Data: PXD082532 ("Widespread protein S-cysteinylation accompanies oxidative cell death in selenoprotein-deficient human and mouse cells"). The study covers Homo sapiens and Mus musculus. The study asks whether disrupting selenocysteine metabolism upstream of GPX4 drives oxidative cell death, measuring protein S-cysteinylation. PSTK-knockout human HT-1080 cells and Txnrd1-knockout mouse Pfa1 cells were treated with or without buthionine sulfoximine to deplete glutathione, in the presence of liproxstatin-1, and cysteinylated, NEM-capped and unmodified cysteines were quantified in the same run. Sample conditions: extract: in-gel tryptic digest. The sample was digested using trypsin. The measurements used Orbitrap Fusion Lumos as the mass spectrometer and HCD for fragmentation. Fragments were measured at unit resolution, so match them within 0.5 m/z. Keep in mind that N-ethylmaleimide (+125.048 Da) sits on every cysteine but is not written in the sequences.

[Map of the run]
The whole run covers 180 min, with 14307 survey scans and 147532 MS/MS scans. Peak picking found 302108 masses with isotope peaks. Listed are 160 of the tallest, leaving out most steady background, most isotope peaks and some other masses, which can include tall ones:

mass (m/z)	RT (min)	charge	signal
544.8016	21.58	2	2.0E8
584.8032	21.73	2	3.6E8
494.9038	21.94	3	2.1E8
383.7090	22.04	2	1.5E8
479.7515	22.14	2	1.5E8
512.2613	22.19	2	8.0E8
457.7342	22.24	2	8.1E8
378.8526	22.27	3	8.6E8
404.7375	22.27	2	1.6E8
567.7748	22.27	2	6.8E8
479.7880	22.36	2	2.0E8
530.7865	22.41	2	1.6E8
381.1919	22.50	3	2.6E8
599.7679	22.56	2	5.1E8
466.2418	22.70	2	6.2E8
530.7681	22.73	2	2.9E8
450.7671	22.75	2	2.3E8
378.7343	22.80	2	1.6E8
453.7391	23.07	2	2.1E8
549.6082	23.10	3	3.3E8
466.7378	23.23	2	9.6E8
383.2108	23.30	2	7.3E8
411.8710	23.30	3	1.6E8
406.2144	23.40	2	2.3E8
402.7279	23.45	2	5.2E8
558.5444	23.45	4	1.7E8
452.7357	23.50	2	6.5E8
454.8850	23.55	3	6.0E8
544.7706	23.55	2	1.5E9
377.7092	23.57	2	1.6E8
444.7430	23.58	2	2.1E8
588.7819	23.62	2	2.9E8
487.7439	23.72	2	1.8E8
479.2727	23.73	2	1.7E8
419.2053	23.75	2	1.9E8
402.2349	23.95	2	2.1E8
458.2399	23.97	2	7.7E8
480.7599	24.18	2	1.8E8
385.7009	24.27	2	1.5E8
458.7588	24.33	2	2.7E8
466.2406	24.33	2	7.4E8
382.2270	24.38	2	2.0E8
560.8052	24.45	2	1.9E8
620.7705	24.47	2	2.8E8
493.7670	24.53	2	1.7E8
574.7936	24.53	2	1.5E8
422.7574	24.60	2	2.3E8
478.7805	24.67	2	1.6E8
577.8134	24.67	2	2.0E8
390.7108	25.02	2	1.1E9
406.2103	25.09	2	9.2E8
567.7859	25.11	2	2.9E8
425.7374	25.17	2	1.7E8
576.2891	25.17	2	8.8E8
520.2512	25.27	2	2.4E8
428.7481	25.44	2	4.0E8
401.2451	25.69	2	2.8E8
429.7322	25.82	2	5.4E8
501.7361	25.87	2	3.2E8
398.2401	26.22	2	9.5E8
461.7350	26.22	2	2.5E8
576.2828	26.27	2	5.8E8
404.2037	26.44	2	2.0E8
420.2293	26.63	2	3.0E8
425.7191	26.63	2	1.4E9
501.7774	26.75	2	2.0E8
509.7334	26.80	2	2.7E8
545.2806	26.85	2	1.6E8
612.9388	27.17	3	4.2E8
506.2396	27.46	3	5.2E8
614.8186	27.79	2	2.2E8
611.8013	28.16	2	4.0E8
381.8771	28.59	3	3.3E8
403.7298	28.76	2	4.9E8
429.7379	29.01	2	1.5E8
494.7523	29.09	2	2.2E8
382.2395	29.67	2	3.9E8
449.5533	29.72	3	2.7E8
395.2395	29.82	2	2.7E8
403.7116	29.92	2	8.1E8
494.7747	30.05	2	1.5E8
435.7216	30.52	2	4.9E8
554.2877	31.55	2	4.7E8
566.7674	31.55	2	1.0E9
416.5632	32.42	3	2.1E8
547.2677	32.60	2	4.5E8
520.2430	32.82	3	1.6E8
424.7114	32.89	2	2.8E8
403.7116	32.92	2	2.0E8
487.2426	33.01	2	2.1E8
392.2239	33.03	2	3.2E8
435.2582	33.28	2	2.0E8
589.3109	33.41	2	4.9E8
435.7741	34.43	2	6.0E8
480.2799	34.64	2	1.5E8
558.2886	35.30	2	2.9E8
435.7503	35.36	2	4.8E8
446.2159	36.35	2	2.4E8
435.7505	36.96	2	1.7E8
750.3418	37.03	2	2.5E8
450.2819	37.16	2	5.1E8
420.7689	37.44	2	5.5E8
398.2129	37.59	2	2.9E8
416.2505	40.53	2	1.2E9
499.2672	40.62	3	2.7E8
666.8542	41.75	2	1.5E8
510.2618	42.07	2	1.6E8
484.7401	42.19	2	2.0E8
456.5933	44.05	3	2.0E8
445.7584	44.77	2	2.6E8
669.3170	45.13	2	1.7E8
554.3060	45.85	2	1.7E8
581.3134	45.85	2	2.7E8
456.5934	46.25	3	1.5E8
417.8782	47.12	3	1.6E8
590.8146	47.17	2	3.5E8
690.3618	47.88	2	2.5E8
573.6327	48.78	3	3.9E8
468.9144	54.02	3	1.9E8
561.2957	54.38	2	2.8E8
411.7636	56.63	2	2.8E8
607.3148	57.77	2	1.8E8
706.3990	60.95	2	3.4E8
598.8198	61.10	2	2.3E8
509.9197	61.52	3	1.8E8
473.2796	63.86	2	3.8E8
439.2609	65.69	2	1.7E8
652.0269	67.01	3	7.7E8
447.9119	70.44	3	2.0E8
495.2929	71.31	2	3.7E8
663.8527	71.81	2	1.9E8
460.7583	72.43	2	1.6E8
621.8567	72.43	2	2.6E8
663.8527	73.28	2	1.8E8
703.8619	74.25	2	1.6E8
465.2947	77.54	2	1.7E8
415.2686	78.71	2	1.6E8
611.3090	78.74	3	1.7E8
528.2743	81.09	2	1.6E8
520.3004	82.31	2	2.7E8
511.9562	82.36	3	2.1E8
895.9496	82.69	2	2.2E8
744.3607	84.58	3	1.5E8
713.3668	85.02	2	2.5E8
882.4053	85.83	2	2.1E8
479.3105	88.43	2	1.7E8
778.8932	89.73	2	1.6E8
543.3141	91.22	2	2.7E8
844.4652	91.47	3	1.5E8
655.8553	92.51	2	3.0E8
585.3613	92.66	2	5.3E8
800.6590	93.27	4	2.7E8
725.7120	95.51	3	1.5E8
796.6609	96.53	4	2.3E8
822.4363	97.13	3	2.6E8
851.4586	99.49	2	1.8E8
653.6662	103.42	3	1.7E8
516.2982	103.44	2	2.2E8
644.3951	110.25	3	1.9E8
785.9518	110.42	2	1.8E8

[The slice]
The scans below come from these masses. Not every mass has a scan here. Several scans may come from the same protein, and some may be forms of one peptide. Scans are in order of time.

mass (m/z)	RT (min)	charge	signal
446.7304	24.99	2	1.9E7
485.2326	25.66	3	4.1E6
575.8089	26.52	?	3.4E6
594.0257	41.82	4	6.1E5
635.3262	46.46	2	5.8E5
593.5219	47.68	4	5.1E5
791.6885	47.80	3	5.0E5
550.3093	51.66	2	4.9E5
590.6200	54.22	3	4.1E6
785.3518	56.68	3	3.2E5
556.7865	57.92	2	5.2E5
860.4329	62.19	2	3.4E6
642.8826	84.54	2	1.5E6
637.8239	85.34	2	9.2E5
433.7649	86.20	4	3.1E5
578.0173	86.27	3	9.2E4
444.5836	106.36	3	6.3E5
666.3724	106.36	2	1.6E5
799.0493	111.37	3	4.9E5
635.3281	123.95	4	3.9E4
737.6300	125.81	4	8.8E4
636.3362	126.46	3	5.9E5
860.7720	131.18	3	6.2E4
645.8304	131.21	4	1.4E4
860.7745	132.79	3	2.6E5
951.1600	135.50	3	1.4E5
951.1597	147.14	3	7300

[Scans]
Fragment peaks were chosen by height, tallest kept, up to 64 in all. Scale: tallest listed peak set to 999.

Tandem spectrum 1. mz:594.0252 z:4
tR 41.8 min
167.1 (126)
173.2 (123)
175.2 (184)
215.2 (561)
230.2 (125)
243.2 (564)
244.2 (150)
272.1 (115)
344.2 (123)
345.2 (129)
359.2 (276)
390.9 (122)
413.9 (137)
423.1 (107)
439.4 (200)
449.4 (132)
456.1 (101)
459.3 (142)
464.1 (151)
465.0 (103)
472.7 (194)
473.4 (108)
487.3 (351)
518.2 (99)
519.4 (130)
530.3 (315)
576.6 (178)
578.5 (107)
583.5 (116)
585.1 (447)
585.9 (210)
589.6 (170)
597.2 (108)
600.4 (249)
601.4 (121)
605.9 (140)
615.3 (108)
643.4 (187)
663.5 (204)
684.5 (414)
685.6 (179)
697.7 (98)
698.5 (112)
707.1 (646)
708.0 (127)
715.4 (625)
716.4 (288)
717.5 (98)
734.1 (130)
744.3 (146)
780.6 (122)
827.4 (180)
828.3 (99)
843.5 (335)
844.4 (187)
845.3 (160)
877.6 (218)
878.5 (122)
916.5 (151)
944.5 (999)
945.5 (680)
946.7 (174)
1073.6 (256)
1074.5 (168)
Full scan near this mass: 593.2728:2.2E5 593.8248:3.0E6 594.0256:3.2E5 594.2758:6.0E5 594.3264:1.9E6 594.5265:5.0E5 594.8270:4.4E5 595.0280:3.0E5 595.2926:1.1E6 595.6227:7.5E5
Proposed peptide: QM(ox)EKDETVSDCSPHIANIGR picked at isotope +2
Confidence in the match: 0.99
Fragment annotation:
* 175.2 = y1
* 215.2 = y2-NH3
* 230.2 = y4 2+
* 345.2 = y3
* 390.9 = y7 2+
* 459.3 = y4
* 530.3 = y5
* 597.2 = y10 2+
* 643.4 = y6
* 697.7 = y12 2+
* 780.6 = y7
* 877.6 = y8
* 878.5 = y8 13C

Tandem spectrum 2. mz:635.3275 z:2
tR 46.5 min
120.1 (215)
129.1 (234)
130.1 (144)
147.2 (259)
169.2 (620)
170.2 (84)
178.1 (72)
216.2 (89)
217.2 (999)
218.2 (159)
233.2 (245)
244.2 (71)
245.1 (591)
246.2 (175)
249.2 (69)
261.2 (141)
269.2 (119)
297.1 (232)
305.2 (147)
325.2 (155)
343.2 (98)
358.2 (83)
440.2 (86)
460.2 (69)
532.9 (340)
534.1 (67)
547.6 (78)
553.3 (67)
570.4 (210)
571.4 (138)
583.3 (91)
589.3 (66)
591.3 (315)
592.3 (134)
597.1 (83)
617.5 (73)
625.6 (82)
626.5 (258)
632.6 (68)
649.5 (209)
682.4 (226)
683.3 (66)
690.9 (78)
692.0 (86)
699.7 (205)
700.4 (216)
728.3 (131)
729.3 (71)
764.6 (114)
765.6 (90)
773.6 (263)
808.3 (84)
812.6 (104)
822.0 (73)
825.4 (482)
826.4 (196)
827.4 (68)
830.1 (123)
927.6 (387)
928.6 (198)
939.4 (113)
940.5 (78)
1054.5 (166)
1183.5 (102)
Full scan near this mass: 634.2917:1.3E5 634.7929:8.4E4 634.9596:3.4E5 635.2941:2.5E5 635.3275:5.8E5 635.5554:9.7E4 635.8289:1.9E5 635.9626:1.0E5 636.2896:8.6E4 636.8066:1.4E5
Proposed peptide: (ac)-YHDIEPGAVVK
Confidence in the match: 0.90
Fragment annotation:
* 129.1 = y1-H2O
* 147.2 = y1
* 178.1 = a1
* 325.2 = b2-H2O
* 343.2 = b2
* 440.2 = b3-H2O
* 532.9 = y10 2+
* 553.3 = b4-H2O
* 570.4 = y6
* 626.5 = prec-H2O 2+
* 682.4 = b5-H2O or y7-NH3
* 700.4 = b5
* 812.6 = y8
* 927.6 = y9
* 928.6 = y9 13C

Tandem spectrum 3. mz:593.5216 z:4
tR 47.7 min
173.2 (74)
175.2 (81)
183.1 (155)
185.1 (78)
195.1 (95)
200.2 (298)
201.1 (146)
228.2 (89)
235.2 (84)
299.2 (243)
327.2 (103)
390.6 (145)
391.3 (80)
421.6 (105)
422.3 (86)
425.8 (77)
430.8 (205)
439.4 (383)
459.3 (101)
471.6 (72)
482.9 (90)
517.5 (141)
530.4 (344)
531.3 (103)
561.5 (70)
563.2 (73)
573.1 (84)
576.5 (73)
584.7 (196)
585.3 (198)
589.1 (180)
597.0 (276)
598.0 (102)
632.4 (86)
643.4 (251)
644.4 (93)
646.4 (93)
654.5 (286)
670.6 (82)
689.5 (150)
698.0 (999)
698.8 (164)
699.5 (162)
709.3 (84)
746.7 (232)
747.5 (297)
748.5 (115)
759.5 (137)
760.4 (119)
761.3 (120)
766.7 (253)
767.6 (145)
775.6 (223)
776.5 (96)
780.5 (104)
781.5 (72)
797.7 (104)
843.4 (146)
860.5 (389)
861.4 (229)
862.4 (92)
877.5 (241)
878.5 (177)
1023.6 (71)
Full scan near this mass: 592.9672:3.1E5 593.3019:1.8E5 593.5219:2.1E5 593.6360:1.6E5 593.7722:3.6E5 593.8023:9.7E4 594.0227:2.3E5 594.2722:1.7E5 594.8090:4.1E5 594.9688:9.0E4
Proposed peptide: QM(ox)EKDETVSDCSPHIANIGR
Confidence in the match: 0.99
Fragment annotation:
* 173.2 = y3 2+
* 175.2 = y1
* 439.4 = y8 2+
* 459.3 = y4
* 482.9 = y9 2+
* 530.4 = y5
* 531.3 = y5 13C
* 589.1 = prec-H2O 4+
* 597.0 = y10 2+
* 643.4 = y6
* 644.4 = y6 13C
* 654.5 = y11 2+
* 698.0 = y12 2+
* 747.5 = y13 2+
* 780.5 = y7
* 860.5 = b7-H2O or y8-NH3
* 877.5 = y8

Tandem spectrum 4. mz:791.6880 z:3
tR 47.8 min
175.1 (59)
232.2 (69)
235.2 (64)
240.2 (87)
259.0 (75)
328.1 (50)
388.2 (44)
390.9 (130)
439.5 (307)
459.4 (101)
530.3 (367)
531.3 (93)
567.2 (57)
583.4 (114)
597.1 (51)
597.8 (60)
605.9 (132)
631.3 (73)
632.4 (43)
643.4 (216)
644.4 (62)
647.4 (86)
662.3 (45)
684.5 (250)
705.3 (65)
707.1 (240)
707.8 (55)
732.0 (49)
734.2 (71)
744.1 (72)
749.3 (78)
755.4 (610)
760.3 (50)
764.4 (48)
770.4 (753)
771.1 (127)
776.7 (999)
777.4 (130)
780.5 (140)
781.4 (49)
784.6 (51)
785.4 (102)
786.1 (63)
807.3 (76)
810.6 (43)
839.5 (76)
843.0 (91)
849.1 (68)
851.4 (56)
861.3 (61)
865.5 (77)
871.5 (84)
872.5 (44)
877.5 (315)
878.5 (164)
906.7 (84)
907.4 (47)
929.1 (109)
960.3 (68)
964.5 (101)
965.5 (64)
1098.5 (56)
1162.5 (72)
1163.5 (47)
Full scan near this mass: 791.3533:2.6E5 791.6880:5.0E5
Proposed peptide: Q(deam)M(ox)EKDETVSDCSPHIANIGR picked at isotope +1
Confidence in the match: 0.75
Could also be: QM(ox)EKDETVSDCSPHIANIGR picked at isotope +2 (prob. 0.15)
Fragment annotation, assuming the first:
* 175.1 = y1
* 232.2 = y2
* 388.2 = b3-H2O
* 390.9 = y7 2+
* 439.5 = y8 2+
* 530.3 = y5
* 531.3 = y5 13C
* 631.3 = b5-H2O
* 643.4 = y6
* 644.4 = y6 13C
* 760.3 = b6-H2O
* 780.5 = y7
* 781.4 = y7 13C
* 785.4 = prec-H2O 3+
* 861.3 = b7-H2O
* 865.5 = b14 2+
* 877.5 = y8
* 878.5 = y8 13C
* 960.3 = b8-H2O
* 964.5 = y9
* 965.5 = y9 13C
* 1162.5 = b10-H2O
* 1163.5 = b10-H2O 13C

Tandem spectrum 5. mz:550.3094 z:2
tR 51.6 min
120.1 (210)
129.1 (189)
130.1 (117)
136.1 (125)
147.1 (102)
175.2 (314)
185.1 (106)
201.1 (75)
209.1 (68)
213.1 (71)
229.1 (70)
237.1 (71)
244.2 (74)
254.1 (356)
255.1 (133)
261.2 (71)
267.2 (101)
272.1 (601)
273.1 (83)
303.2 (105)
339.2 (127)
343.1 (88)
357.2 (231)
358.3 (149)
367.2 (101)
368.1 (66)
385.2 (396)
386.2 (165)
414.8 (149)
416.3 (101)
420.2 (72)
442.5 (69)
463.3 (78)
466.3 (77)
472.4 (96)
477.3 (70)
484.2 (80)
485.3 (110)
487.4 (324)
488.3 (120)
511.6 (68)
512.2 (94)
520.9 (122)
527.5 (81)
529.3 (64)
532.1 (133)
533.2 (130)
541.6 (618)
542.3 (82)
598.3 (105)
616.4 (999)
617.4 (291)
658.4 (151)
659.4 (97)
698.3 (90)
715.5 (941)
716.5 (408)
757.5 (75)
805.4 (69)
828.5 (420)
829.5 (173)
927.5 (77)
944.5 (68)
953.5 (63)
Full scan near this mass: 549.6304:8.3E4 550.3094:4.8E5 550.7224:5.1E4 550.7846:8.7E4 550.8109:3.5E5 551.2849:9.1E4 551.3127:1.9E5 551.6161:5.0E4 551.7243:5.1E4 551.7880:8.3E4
Proposed peptide: (ac)-NDLVEALKR
Confidence in the match: 0.70
Fragment annotation:
* 129.1 = a1
* 175.2 = y1
* 254.1 = b2-H2O
* 272.1 = b2
* 303.2 = y2
* 357.2 = a3
* 367.2 = b3-H2O
* 385.2 = b3
* 414.8 = y7 2+
* 416.3 = y3
* 466.3 = b4-H2O
* 472.4 = y8 2+
* 484.2 = b4
* 487.4 = y4
* 488.3 = y4 13C
* 541.6 = prec-H2O 2+
* 616.4 = y5
* 617.4 = y5 13C
* 715.5 = y6
* 716.5 = y6 13C
* 828.5 = y7
* 829.5 = y7 13C

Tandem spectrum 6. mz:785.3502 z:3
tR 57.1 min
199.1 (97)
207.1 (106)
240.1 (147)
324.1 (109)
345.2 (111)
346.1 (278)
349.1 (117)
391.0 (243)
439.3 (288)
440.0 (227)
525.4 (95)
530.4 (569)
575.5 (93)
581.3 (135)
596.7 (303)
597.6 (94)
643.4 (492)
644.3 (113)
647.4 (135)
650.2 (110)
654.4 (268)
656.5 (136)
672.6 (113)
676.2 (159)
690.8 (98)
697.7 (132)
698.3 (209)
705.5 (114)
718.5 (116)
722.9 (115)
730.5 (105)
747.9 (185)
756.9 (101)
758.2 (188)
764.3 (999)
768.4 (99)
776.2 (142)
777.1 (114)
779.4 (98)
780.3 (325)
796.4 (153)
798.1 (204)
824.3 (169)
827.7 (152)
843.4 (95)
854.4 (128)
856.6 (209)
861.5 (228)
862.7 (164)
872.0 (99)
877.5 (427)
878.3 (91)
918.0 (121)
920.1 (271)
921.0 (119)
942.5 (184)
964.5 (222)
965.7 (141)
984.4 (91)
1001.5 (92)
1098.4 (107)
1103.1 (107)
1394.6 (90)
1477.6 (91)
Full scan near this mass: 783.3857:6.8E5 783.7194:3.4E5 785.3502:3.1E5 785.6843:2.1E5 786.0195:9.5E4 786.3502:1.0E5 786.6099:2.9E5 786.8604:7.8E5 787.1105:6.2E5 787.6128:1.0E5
Against scan 3, this peptide measures about 17.03 Da lighter. Shared peaks include that scan's y5, y6, y7, y8, y8 2+, y10 2+, y11 2+ and y12 2+.
Proposed peptide: (pyro)-QM(ox)EKDETVSDCSPHIANIGR
Confidence in the match: 0.99
Fragment annotation:
* 345.2 = y3
* 391.0 = y7 2+
* 439.3 = y8 2+
* 530.4 = y5
* 575.5 = y15 3+
* 596.7 = y10 2+
* 643.4 = y6
* 644.3 = y6 13C
* 654.4 = y11 2+
* 656.5 = y17 3+
* 698.3 = y12 2+
* 780.3 = y7
* 798.1 = y14 2+
* 856.6 = b14 2+
* 877.5 = y8
* 878.3 = y8 13C
* 920.1 = y16 2+
* 964.5 = y9
* 965.7 = y9 13C
* 984.4 = y17 2+
* 1394.6 = y12
* 1477.6 = b12

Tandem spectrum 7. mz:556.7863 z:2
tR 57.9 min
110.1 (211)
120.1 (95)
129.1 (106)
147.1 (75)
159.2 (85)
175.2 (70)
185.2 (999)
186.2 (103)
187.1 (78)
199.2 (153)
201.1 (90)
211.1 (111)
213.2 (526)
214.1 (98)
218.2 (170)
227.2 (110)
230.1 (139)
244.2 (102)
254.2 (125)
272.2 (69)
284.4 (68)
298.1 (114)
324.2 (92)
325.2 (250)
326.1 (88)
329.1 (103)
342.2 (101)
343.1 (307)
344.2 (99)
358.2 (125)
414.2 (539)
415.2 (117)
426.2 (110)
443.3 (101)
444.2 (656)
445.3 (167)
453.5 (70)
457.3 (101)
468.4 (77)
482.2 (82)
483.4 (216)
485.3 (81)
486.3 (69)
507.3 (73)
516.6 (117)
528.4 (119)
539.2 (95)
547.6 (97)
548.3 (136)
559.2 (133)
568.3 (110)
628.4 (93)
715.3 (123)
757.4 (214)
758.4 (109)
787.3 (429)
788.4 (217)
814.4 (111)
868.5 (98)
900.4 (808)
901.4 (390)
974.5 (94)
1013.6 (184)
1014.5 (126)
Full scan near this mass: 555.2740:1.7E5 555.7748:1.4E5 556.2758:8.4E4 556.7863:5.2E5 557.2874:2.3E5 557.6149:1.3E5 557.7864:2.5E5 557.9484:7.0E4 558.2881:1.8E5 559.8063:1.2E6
Proposed peptide: VLLCDPEAK
Confidence in the match: 0.99
Fragment annotation:
* 129.1 = y1-H2O
* 147.1 = y1
* 185.2 = a2
* 201.1 = y2-NH3
* 213.2 = b2
* 218.2 = y2
* 426.2 = y4-H2O
* 444.2 = y4
* 445.3 = y4 13C
* 507.3 = y8 2+
* 559.2 = y5
* 787.3 = y6
* 788.4 = y6 13C
* 900.4 = y7
* 901.4 = y7 13C
* 1013.6 = y8
* 1014.5 = y8 13C

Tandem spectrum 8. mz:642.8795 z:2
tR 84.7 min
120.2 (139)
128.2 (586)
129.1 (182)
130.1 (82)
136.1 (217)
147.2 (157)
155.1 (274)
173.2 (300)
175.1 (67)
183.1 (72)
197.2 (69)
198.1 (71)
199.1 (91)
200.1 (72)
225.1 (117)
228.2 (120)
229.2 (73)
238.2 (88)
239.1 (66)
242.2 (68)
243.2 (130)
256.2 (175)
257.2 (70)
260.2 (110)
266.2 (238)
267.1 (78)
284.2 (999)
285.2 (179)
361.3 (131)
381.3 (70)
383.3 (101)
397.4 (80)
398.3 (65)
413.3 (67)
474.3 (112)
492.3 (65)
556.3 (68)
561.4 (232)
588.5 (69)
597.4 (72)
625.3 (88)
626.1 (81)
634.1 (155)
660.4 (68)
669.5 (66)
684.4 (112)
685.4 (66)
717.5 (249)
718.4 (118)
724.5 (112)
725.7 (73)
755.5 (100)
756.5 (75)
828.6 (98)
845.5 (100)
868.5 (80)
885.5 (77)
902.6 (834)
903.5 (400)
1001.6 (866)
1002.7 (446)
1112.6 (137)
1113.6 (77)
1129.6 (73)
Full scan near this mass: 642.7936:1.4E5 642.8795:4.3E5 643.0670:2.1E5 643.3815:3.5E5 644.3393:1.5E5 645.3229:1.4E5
Proposed peptide: (ac)-LQVGQGVSLTLK
Confidence in the match: 0.80
Fragment annotation:
* 128.2 = a1
* 147.2 = y1
* 242.2 = y2-H2O
* 243.2 = y2-NH3
* 256.2 = a2
* 260.2 = y2
* 266.2 = b2-H2O
* 284.2 = b2
* 361.3 = y3
* 383.3 = b3
* 474.3 = y4
* 492.3 = y10-H2O 2+
* 556.3 = y11-H2O 2+
* 561.4 = y5
* 597.4 = a6
* 625.3 = b6
* 634.1 = prec-H2O 2+
* 660.4 = y6
* 717.5 = y7
* 718.4 = y7 13C
* 724.5 = b7
* 845.5 = y8
* 885.5 = y9-NH3
* 902.6 = y9
* 903.5 = y9 13C
* 1001.6 = y10
* 1002.7 = y10 13C
* 1112.6 = y11-NH3
* 1113.6 = y11-NH3 13C
* 1129.6 = y11

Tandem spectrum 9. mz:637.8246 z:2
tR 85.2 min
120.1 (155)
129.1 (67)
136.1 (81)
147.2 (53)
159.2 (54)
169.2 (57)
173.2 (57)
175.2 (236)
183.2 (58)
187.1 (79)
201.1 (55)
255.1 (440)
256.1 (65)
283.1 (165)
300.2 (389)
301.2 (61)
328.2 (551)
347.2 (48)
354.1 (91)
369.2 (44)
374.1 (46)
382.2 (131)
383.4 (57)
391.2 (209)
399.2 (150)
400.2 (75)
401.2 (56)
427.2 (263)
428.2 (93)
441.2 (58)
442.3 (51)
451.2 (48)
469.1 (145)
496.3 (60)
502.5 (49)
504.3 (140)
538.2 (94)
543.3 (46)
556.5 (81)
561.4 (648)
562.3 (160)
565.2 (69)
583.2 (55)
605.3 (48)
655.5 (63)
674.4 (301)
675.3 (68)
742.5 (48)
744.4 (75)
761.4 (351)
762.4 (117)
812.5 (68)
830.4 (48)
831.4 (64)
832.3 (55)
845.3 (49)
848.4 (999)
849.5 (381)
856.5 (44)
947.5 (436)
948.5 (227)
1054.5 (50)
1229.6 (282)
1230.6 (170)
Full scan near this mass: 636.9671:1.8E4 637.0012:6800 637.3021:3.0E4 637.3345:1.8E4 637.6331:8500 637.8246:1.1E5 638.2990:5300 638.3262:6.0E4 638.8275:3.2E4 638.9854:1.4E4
Proposed peptide: CVVSSLGITDR
Confidence in the match: 0.99
Fragment annotation:
* 175.2 = y1
* 201.1 = a1
* 300.2 = a2
* 328.2 = b2
* 374.1 = y3-NH3
* 391.2 = y3
* 399.2 = a3
* 427.2 = b3
* 428.2 = b3 13C
* 496.3 = b4-H2O
* 504.3 = y4
* 543.3 = y5-H2O
* 561.4 = y5
* 562.3 = y5 13C
* 674.4 = y6
* 675.3 = y6 13C
* 744.4 = y7-NH3
* 761.4 = y7
* 762.4 = y7 13C
* 830.4 = y8-H2O
* 831.4 = y8-NH3
* 848.4 = y8
* 849.5 = y8 13C
* 856.5 = a8
* 947.5 = y9
* 948.5 = y9 13C

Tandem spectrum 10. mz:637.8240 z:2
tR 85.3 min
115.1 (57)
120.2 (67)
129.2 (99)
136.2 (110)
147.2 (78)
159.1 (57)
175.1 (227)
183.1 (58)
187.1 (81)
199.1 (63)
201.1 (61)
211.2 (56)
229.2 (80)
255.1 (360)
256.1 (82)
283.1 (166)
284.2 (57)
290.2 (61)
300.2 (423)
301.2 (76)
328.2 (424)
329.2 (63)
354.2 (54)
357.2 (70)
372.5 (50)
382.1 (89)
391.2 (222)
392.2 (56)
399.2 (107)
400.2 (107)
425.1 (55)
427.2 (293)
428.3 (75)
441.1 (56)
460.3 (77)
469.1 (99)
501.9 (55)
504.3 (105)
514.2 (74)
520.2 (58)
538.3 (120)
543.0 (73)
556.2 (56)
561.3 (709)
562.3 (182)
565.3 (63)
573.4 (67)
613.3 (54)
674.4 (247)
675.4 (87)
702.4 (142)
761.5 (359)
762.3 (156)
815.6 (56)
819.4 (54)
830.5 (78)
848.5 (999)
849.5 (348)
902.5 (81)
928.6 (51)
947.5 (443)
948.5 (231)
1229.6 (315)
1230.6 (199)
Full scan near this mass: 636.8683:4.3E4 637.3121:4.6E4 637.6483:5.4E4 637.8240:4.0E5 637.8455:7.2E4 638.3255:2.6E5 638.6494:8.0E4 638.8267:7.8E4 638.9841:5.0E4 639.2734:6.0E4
The same precursor as scan 9 and at about the same time. Shared peaks include that scan's y1, y3, y4, y5, y6, y7, y8 and y9.
Proposed peptide: CVVSSLGITDR
Confidence in the match: 0.99
Fragment annotation:
* 175.1 = y1
* 201.1 = a1
* 290.2 = y2
* 300.2 = a2
* 328.2 = b2
* 391.2 = y3
* 392.2 = y3 13C
* 399.2 = a3
* 427.2 = b3
* 428.3 = b3 13C
* 504.3 = y4
* 514.2 = b4
* 561.3 = y5
* 562.3 = y5 13C
* 573.4 = a5
* 674.4 = y6
* 675.4 = y6 13C
* 761.5 = y7
* 762.3 = y7 13C
* 830.5 = y8-H2O
* 848.5 = y8
* 849.5 = y8 13C
* 947.5 = y9
* 948.5 = y9 13C

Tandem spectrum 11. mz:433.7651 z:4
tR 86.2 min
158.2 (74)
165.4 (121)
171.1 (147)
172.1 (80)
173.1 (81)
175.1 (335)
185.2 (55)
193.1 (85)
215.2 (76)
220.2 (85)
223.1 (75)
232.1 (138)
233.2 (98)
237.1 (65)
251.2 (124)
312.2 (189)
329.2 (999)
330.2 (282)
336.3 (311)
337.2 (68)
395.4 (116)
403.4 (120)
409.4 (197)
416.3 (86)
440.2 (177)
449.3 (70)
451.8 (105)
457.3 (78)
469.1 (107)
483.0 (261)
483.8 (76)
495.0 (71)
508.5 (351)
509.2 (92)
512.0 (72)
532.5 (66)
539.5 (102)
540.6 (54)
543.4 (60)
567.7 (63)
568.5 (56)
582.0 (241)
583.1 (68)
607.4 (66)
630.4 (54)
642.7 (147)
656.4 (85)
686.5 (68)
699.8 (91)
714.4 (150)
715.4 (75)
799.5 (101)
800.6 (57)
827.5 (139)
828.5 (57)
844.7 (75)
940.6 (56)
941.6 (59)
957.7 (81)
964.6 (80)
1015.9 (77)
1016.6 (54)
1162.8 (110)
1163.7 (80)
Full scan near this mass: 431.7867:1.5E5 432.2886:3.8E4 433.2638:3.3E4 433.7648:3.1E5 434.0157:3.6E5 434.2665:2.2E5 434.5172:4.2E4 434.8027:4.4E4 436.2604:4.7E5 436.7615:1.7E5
Proposed peptide: VVHLSLRPIFLQPGR
Confidence in the match: 0.99
Fragment annotation:
* 158.2 = y1-NH3
* 165.4 = y3 2+
* 171.1 = a2
* 175.1 = y1
* 215.2 = y2-NH3
* 232.1 = y2
* 312.2 = y3-NH3
* 329.2 = y3
* 336.3 = b3
* 403.4 = b7 2+
* 440.2 = y4-NH3
* 449.3 = b4
* 451.8 = b8 2+
* 457.3 = y4
* 508.5 = b9 2+
* 582.0 = b10 2+
* 642.7 = y11 2+
* 1162.8 = b10
* 1163.7 = b10 13C

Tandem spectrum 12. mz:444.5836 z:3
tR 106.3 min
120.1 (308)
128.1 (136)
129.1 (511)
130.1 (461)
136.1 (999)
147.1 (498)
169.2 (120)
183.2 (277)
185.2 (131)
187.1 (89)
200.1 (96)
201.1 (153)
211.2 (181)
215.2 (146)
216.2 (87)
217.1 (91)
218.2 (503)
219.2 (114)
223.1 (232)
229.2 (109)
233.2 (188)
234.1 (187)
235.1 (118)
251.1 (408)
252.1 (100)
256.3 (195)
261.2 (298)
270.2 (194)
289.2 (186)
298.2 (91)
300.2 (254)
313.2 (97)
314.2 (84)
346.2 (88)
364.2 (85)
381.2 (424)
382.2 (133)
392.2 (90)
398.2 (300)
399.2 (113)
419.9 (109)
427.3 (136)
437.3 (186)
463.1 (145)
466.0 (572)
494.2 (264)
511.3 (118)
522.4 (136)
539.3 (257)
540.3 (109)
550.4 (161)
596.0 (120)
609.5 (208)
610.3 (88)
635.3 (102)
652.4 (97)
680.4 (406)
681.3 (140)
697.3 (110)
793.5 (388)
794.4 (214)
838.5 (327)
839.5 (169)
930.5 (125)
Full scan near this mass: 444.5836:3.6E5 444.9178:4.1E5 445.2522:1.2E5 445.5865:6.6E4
Proposed peptide: (ac)-VFLHLADIYAK
Confidence in the match: 0.85
Fragment annotation:
* 120.1 = F immonium
* 129.1 = y1-H2O
* 136.1 = Y immonium
* 147.1 = y1
* 200.1 = y2-H2O
* 201.1 = y2-NH3
* 218.2 = y2
* 261.2 = a2
* 270.2 = b4 2+
* 289.2 = b2
* 364.2 = y3-NH3
* 381.2 = y3
* 382.2 = y3 13C
* 419.9 = b7 2+
* 466.0 = y8 2+
* 494.2 = y4
* 511.3 = a4
* 522.4 = y9 2+
* 539.3 = b4
* 540.3 = b4 13C
* 596.0 = y10 2+
* 609.5 = y5
* 610.3 = y5 13C
* 652.4 = b5
* 680.4 = y6
* 681.3 = y6 13C
* 793.5 = y7
* 794.4 = y7 13C
* 838.5 = b7
* 839.5 = b7 13C
* 930.5 = y8

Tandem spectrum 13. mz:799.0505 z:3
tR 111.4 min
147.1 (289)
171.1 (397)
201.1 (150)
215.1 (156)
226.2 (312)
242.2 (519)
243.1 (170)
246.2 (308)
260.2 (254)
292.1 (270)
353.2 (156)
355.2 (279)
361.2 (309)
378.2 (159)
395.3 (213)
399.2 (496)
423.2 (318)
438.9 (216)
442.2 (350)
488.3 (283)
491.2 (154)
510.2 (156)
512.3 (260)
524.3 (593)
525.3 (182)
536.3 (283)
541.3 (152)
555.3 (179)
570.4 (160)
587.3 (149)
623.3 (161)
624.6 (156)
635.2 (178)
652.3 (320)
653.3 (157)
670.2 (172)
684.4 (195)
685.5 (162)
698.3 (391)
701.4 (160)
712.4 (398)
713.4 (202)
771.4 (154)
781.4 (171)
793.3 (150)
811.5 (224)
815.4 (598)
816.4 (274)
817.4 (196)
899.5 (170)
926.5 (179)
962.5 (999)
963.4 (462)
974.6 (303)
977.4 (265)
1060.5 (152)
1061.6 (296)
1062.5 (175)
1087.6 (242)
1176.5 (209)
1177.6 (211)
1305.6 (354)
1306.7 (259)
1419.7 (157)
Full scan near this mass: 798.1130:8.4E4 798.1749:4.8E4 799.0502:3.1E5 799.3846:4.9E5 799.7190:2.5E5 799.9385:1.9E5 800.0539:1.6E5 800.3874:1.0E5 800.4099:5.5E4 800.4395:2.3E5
Proposed peptide: STAYLSPQELEDVFYQYDVK
Confidence in the match: 0.99
Fragment annotation:
* 147.1 = y1
* 171.1 = b2-H2O
* 242.2 = b3-H2O
* 246.2 = y2
* 260.2 = b3
* 361.2 = y3
* 423.2 = b4
* 524.3 = y4
* 525.3 = y4 13C
* 536.3 = b5
* 623.3 = b6
* 652.3 = y5
* 793.3 = prec-H2O 3+
* 815.4 = y6
* 816.4 = y6 13C
* 962.5 = y7
* 963.4 = y7 13C
* 977.4 = b9
* 1061.6 = y8
* 1062.5 = y8 13C
* 1176.5 = y9
* 1305.6 = y10
* 1306.7 = y10 13C

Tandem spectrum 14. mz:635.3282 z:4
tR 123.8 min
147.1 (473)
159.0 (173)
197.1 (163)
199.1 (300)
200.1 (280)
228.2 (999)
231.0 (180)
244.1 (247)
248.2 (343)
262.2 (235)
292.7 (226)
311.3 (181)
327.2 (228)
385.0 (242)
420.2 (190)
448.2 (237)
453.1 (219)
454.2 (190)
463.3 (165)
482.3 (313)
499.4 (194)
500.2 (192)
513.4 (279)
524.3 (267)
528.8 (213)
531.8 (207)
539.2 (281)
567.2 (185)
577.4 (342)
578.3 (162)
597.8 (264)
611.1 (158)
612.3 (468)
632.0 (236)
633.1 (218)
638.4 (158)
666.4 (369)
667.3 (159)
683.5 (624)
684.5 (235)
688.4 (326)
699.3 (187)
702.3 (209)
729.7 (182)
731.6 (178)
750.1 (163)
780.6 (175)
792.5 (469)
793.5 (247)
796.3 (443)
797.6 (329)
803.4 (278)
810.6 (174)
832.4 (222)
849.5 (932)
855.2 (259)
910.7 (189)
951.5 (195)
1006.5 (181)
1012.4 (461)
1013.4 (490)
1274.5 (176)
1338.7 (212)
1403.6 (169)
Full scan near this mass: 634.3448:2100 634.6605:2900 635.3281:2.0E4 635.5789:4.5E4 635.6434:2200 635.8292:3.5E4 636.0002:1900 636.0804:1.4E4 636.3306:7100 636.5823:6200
Proposed peptide: LNVWVALLNLENM(ox)YGSQESLTK
Confidence in the match: 0.99
Fragment annotation:
* 147.1 = y1
* 159.0 = W immonium
* 228.2 = b2
* 248.2 = y2
* 327.2 = b3
* 448.2 = y4
* 513.4 = b4
* 577.4 = y5
* 578.3 = y5 13C
* 612.3 = b5
* 666.4 = b6-NH3
* 667.3 = b6-NH3 13C
* 683.5 = b6
* 684.5 = b6 13C
* 688.4 = y6-NH3
* 792.5 = y7
* 793.5 = y7 13C
* 832.4 = y8-NH3
* 849.5 = y8
* 1006.5 = b9-NH3
* 1012.4 = y9
* 1013.4 = y18 2+

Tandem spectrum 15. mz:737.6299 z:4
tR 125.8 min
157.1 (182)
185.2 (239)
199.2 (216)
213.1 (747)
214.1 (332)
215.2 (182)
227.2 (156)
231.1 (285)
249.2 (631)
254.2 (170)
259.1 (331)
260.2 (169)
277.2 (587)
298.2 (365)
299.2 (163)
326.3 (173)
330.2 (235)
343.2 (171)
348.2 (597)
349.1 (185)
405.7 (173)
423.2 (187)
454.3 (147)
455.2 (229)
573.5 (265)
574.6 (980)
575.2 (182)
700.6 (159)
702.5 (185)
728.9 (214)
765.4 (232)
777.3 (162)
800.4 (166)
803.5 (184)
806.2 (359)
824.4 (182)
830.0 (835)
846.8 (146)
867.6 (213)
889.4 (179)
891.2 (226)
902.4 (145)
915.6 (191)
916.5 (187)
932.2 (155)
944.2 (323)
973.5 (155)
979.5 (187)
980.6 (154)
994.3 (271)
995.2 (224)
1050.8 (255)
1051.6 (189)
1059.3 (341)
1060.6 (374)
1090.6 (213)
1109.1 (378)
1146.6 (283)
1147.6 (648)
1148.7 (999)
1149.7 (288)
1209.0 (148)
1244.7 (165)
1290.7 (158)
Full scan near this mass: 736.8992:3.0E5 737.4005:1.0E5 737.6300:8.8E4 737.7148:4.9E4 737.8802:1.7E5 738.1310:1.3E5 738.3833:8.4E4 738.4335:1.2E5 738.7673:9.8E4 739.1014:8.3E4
Proposed peptide: (ac)-SFAIASLVETGHLAAFSLTSHLNDTFR
Confidence in the match: 0.70
Fragment annotation:
* 157.1 = y1-H2O
* 249.2 = a2
* 259.1 = b2-H2O
* 277.2 = b2
* 330.2 = b3-H2O
* 348.2 = b3
* 423.2 = y3
* 765.4 = y6
* 777.3 = y21 3+
* 806.2 = y22 3+
* 846.8 = y15 2+
* 902.4 = y7
* 915.6 = y16 2+
* 944.2 = y17 2+
* 1059.3 = y19 2+
* 1090.6 = y9
* 1148.7 = b22 2+
* 1209.0 = y22 2+
* 1290.7 = y11

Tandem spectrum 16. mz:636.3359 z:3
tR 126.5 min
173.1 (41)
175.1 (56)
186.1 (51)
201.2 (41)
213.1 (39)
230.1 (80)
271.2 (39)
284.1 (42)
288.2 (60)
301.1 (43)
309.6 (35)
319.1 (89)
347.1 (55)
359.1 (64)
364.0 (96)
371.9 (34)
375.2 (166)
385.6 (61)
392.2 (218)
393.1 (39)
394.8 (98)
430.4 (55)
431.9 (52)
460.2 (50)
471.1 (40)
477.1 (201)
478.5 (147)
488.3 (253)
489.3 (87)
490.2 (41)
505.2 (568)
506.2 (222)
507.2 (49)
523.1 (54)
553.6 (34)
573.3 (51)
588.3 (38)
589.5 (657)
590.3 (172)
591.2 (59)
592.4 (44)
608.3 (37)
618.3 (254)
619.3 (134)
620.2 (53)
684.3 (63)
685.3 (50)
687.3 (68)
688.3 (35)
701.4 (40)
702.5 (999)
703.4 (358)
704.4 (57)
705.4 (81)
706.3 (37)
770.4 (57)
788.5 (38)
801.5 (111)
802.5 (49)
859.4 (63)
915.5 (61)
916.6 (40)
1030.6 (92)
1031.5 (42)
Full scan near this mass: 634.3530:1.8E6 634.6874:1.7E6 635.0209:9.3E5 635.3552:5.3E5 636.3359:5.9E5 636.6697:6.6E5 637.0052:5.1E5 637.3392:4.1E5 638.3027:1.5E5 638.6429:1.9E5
Proposed peptide: CYILSTADNVLTLSLR
Confidence in the match: 0.99
Fragment annotation:
* 175.1 = y1
* 201.2 = a1
* 271.2 = y2-NH3
* 288.2 = y2
* 375.2 = y3
* 392.2 = b2
* 393.1 = b2 13C
* 477.1 = a3
* 488.3 = y4
* 489.3 = y4 13C
* 505.2 = b3
* 506.2 = b3 13C
* 589.5 = y5
* 618.3 = b4
* 619.3 = b4 13C
* 687.3 = b5-H2O
* 688.3 = b5-H2O 13C
* 702.5 = y6
* 703.4 = y6 13C
* 705.4 = b5
* 706.3 = b5 13C
* 801.5 = y7
* 802.5 = y7 13C
* 859.4 = b7-H2O
* 915.5 = y8
* 916.6 = y8 13C
* 1030.6 = y9
* 1031.5 = y9 13C

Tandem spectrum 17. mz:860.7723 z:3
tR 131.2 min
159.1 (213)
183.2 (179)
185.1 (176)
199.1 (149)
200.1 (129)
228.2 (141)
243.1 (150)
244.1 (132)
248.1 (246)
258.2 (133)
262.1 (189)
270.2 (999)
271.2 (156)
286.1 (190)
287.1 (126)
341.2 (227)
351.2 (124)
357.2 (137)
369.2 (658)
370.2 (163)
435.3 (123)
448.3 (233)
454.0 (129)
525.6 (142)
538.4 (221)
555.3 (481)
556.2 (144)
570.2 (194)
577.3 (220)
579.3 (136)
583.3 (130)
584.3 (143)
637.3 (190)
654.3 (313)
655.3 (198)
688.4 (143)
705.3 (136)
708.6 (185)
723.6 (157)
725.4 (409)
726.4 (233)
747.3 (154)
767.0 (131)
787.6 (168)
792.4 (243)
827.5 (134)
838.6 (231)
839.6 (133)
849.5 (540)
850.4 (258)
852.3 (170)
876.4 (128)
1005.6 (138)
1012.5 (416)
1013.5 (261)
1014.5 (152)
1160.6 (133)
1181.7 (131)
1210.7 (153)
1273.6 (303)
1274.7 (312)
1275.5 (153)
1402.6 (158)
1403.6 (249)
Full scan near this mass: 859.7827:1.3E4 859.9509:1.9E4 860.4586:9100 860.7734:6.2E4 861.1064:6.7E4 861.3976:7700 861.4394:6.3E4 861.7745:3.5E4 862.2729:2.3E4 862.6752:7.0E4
Against scan 14, this peptide measures about 42.01 Da heavier. Recurring here: scan 14's y2, y4, y5, y7, y8 and y9. Moved by the same mass: that scan's b2 to 270.2, b3 to 369.2, b4 to 555.3, b5 to 654.3, b6 to 725.4.
Proposed peptide: (ac)-LNVWVALLNLENM(ox)YGSQESLTK
Confidence in the match: 0.90
Fragment annotation:
* 159.1 = W immonium
* 248.1 = y2
* 270.2 = b2
* 341.2 = a3
* 351.2 = b3-H2O
* 369.2 = b3
* 370.2 = b3 13C
* 448.3 = y4
* 555.3 = b4
* 556.2 = b4 13C
* 577.3 = y5
* 637.3 = y11 2+ or b5-NH3
* 654.3 = b5
* 688.4 = y6-NH3
* 705.3 = y6
* 725.4 = b6
* 726.4 = b6 13C
* 792.4 = y7
* 838.6 = b7
* 839.6 = b7 13C
* 849.5 = y8
* 850.4 = y8 13C
* 1012.5 = y9
* 1273.6 = y11
* 1402.6 = y12

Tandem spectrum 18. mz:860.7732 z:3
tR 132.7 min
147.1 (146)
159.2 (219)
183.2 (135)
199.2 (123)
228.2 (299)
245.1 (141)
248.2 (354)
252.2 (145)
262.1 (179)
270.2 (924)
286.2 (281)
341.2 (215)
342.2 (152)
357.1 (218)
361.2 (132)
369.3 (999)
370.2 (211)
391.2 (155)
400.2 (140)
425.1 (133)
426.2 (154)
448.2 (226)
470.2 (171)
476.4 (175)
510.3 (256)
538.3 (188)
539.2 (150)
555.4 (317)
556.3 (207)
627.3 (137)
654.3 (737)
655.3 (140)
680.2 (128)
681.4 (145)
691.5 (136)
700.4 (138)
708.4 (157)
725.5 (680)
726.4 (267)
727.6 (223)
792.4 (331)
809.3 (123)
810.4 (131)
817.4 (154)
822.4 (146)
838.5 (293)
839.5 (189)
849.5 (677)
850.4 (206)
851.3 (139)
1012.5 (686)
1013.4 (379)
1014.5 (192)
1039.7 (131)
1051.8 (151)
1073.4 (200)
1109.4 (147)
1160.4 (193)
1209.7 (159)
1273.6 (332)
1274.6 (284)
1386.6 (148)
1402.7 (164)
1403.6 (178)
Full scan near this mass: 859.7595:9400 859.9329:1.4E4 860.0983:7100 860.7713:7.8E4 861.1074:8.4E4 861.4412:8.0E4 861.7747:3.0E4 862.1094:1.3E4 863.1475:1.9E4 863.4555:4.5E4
Same precursor as scan 17. Recurring here: that scan's b7, y2, y4, y7, y8, y9, y11 and y12.
Proposed peptide: (ac)-LNVWVALLNLENM(ox)YGSQESLTK
Confidence in the match: 0.85
Fragment annotation:
* 147.1 = y1
* 159.2 = W immonium
* 248.2 = y2
* 252.2 = b2-H2O
* 270.2 = b2
* 341.2 = a3
* 361.2 = y3
* 369.3 = b3
* 370.2 = b3 13C
* 448.2 = y4
* 538.3 = b4-NH3
* 555.4 = b4
* 654.3 = b5
* 655.3 = b5 13C
* 708.4 = b6-NH3
* 725.5 = b6
* 726.4 = b6 13C
* 792.4 = y7
* 838.5 = b7
* 839.5 = b7 13C
* 849.5 = y8
* 850.4 = y8 13C
* 1012.5 = y9
* 1013.4 = y9 13C
* 1273.6 = y11
* 1274.6 = y11 13C
* 1402.7 = y12
* 1403.6 = y12 13C

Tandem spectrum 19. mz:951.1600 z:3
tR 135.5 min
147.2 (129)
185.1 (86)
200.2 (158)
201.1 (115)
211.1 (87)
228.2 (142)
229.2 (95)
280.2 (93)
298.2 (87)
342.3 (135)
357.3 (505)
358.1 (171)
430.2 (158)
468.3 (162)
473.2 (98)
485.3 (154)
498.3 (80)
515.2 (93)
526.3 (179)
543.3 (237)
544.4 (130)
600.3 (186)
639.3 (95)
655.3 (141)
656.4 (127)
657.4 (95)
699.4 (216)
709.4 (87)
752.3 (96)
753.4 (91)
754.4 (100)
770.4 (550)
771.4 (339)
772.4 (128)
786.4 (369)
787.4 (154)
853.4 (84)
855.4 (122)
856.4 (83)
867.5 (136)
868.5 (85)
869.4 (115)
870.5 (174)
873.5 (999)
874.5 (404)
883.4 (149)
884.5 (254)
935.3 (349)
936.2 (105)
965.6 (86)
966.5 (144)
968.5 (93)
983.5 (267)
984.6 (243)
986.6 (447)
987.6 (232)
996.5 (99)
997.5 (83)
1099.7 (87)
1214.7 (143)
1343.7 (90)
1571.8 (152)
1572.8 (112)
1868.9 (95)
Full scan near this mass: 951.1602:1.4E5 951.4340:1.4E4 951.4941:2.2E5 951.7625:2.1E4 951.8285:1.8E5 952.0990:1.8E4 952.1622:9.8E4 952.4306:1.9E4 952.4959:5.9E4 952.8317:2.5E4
Proposed peptide: NLSDLIDLVPSLCEDLLSSVDQPLK
Confidence in the match: 0.99
Fragment annotation:
* 147.2 = y1
* 200.2 = a2
* 211.1 = b2-NH3
* 228.2 = b2
* 298.2 = b3-NH3
* 357.3 = y3
* 358.1 = y3 13C
* 430.2 = b4
* 468.3 = y4-NH3
* 485.3 = y4
* 515.2 = a5
* 526.3 = b5-NH3
* 543.3 = b5
* 600.3 = y5
* 639.3 = b6-NH3
* 699.4 = y6
* 754.4 = b7-NH3
* 786.4 = y7
* 787.4 = y7 13C
* 855.4 = y8-H2O
* 856.4 = y8-H2O 13C
* 867.5 = b8-NH3
* 868.5 = b8-NH3 13C
* 873.5 = y8
* 874.5 = y8 13C
* 884.5 = b8
* 935.3 = y16 2+
* 965.6 = b9-H2O
* 966.5 = b9-NH3
* 968.5 = y9-H2O
* 983.5 = b9
* 986.6 = y9
* 987.6 = y9 13C
* 1099.7 = y10
* 1214.7 = y11
* 1343.7 = y12
* 1571.8 = y13
* 1572.8 = y13 13C
* 1868.9 = y16

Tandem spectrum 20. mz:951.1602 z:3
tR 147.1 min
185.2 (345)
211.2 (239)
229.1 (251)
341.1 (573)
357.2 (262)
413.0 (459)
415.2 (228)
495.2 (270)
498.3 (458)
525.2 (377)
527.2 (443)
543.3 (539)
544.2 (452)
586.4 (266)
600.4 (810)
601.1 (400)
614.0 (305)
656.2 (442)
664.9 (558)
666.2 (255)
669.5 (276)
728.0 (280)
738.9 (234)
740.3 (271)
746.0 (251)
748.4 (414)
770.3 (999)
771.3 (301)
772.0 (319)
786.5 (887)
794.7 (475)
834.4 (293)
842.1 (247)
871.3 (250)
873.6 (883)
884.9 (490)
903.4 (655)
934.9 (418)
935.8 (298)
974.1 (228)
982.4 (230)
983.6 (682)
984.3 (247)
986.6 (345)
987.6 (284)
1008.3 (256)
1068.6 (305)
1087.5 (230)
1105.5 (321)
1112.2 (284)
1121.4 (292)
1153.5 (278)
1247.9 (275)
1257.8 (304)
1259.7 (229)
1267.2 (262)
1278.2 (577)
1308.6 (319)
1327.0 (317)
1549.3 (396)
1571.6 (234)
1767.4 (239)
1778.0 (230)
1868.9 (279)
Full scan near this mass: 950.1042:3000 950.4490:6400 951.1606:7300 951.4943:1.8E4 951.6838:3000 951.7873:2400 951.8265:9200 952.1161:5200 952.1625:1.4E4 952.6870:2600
The same precursor as scan 19, but 12 min later. Recurring here: that scan's b9, y3, y5, y7, y8, y9, y16 and y16 2+.
Proposed peptide: NLSDLIDLVPSLCEDLLSSVDQPLK
Confidence in the match: 0.90
Fragment annotation:
* 211.2 = b2-NH3
* 357.2 = y3
* 543.3 = b5
* 600.4 = y5
* 746.0 = b13-H2O 2+
* 786.5 = y7
* 873.6 = y8
* 934.9 = y16 2+
* 983.6 = b9
* 986.6 = y9
* 1868.9 = y16

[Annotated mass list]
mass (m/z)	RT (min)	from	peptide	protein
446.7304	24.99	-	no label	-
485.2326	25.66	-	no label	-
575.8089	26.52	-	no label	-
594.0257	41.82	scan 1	QM(ox)EKDETVSDCSPHIANIGR picked at isotope +2	CAPZB
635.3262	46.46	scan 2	(ac)-YHDIEPGAVVK	PDCD11
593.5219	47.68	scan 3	QM(ox)EKDETVSDCSPHIANIGR	CAPZB
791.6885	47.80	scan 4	Q(deam)M(ox)EKDETVSDCSPHIANIGR picked at isotope +1 (uncertain)	CAPZB
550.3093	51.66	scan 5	(ac)-NDLVEALKR (uncertain)	CAPZB, if the peptide is right
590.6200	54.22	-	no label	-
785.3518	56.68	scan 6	(pyro)-QM(ox)EKDETVSDCSPHIANIGR	CAPZB
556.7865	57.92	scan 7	VLLCDPEAK	PDCD11
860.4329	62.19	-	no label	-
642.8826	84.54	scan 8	(ac)-LQVGQGVSLTLK (uncertain)	PDCD11, if the peptide is right
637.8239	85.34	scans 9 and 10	CVVSSLGITDR	PDCD11
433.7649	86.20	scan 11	VVHLSLRPIFLQPGR	PDCD11
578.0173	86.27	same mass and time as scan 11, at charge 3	VVHLSLRPIFLQPGR	PDCD11
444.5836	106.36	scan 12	(ac)-VFLHLADIYAK	PDCD11
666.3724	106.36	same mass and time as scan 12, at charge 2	(ac)-VFLHLADIYAK	PDCD11
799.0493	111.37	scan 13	STAYLSPQELEDVFYQYDVK	MLKL
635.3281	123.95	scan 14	LNVWVALLNLENM(ox)YGSQESLTK	PDCD11
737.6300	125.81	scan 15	(ac)-SFAIASLVETGHLAAFSLTSHLNDTFR (uncertain)	PDCD11, if the peptide is right
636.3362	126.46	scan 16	CYILSTADNVLTLSLR	PDCD11
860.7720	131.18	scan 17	(ac)-LNVWVALLNLENM(ox)YGSQESLTK	PDCD11
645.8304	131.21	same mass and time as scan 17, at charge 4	(ac)-LNVWVALLNLENM(ox)YGSQESLTK	PDCD11
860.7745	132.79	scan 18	(ac)-LNVWVALLNLENM(ox)YGSQESLTK	PDCD11
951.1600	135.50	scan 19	NLSDLIDLVPSLCEDLLSSVDQPLK	CAPZB
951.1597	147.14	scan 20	NLSDLIDLVPSLCEDLLSSVDQPLK	CAPZB

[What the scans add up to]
- Scans 1, 3, 4, 6, 19 and 20: 2 peptides of F-actin-capping protein subunit beta (CAPZB, P47756, Homo sapiens). These scans cover residues 24-48 and 196-215 of its 272 residues. Scan 5 may belong here too.
- Scans 2, 7, 9, 10, 11, 12, 14, 16, 17 and 18: 7 peptides of Protein RRP5 homolog (PDCD11, Q14690, Homo sapiens). These scans cover residues 151-161, 340-354, 447-457, 507-515, 1283-1298, 1658-1679 and 1693-1703 of its 1871 residues. Scans 8 and 15 may belong here too.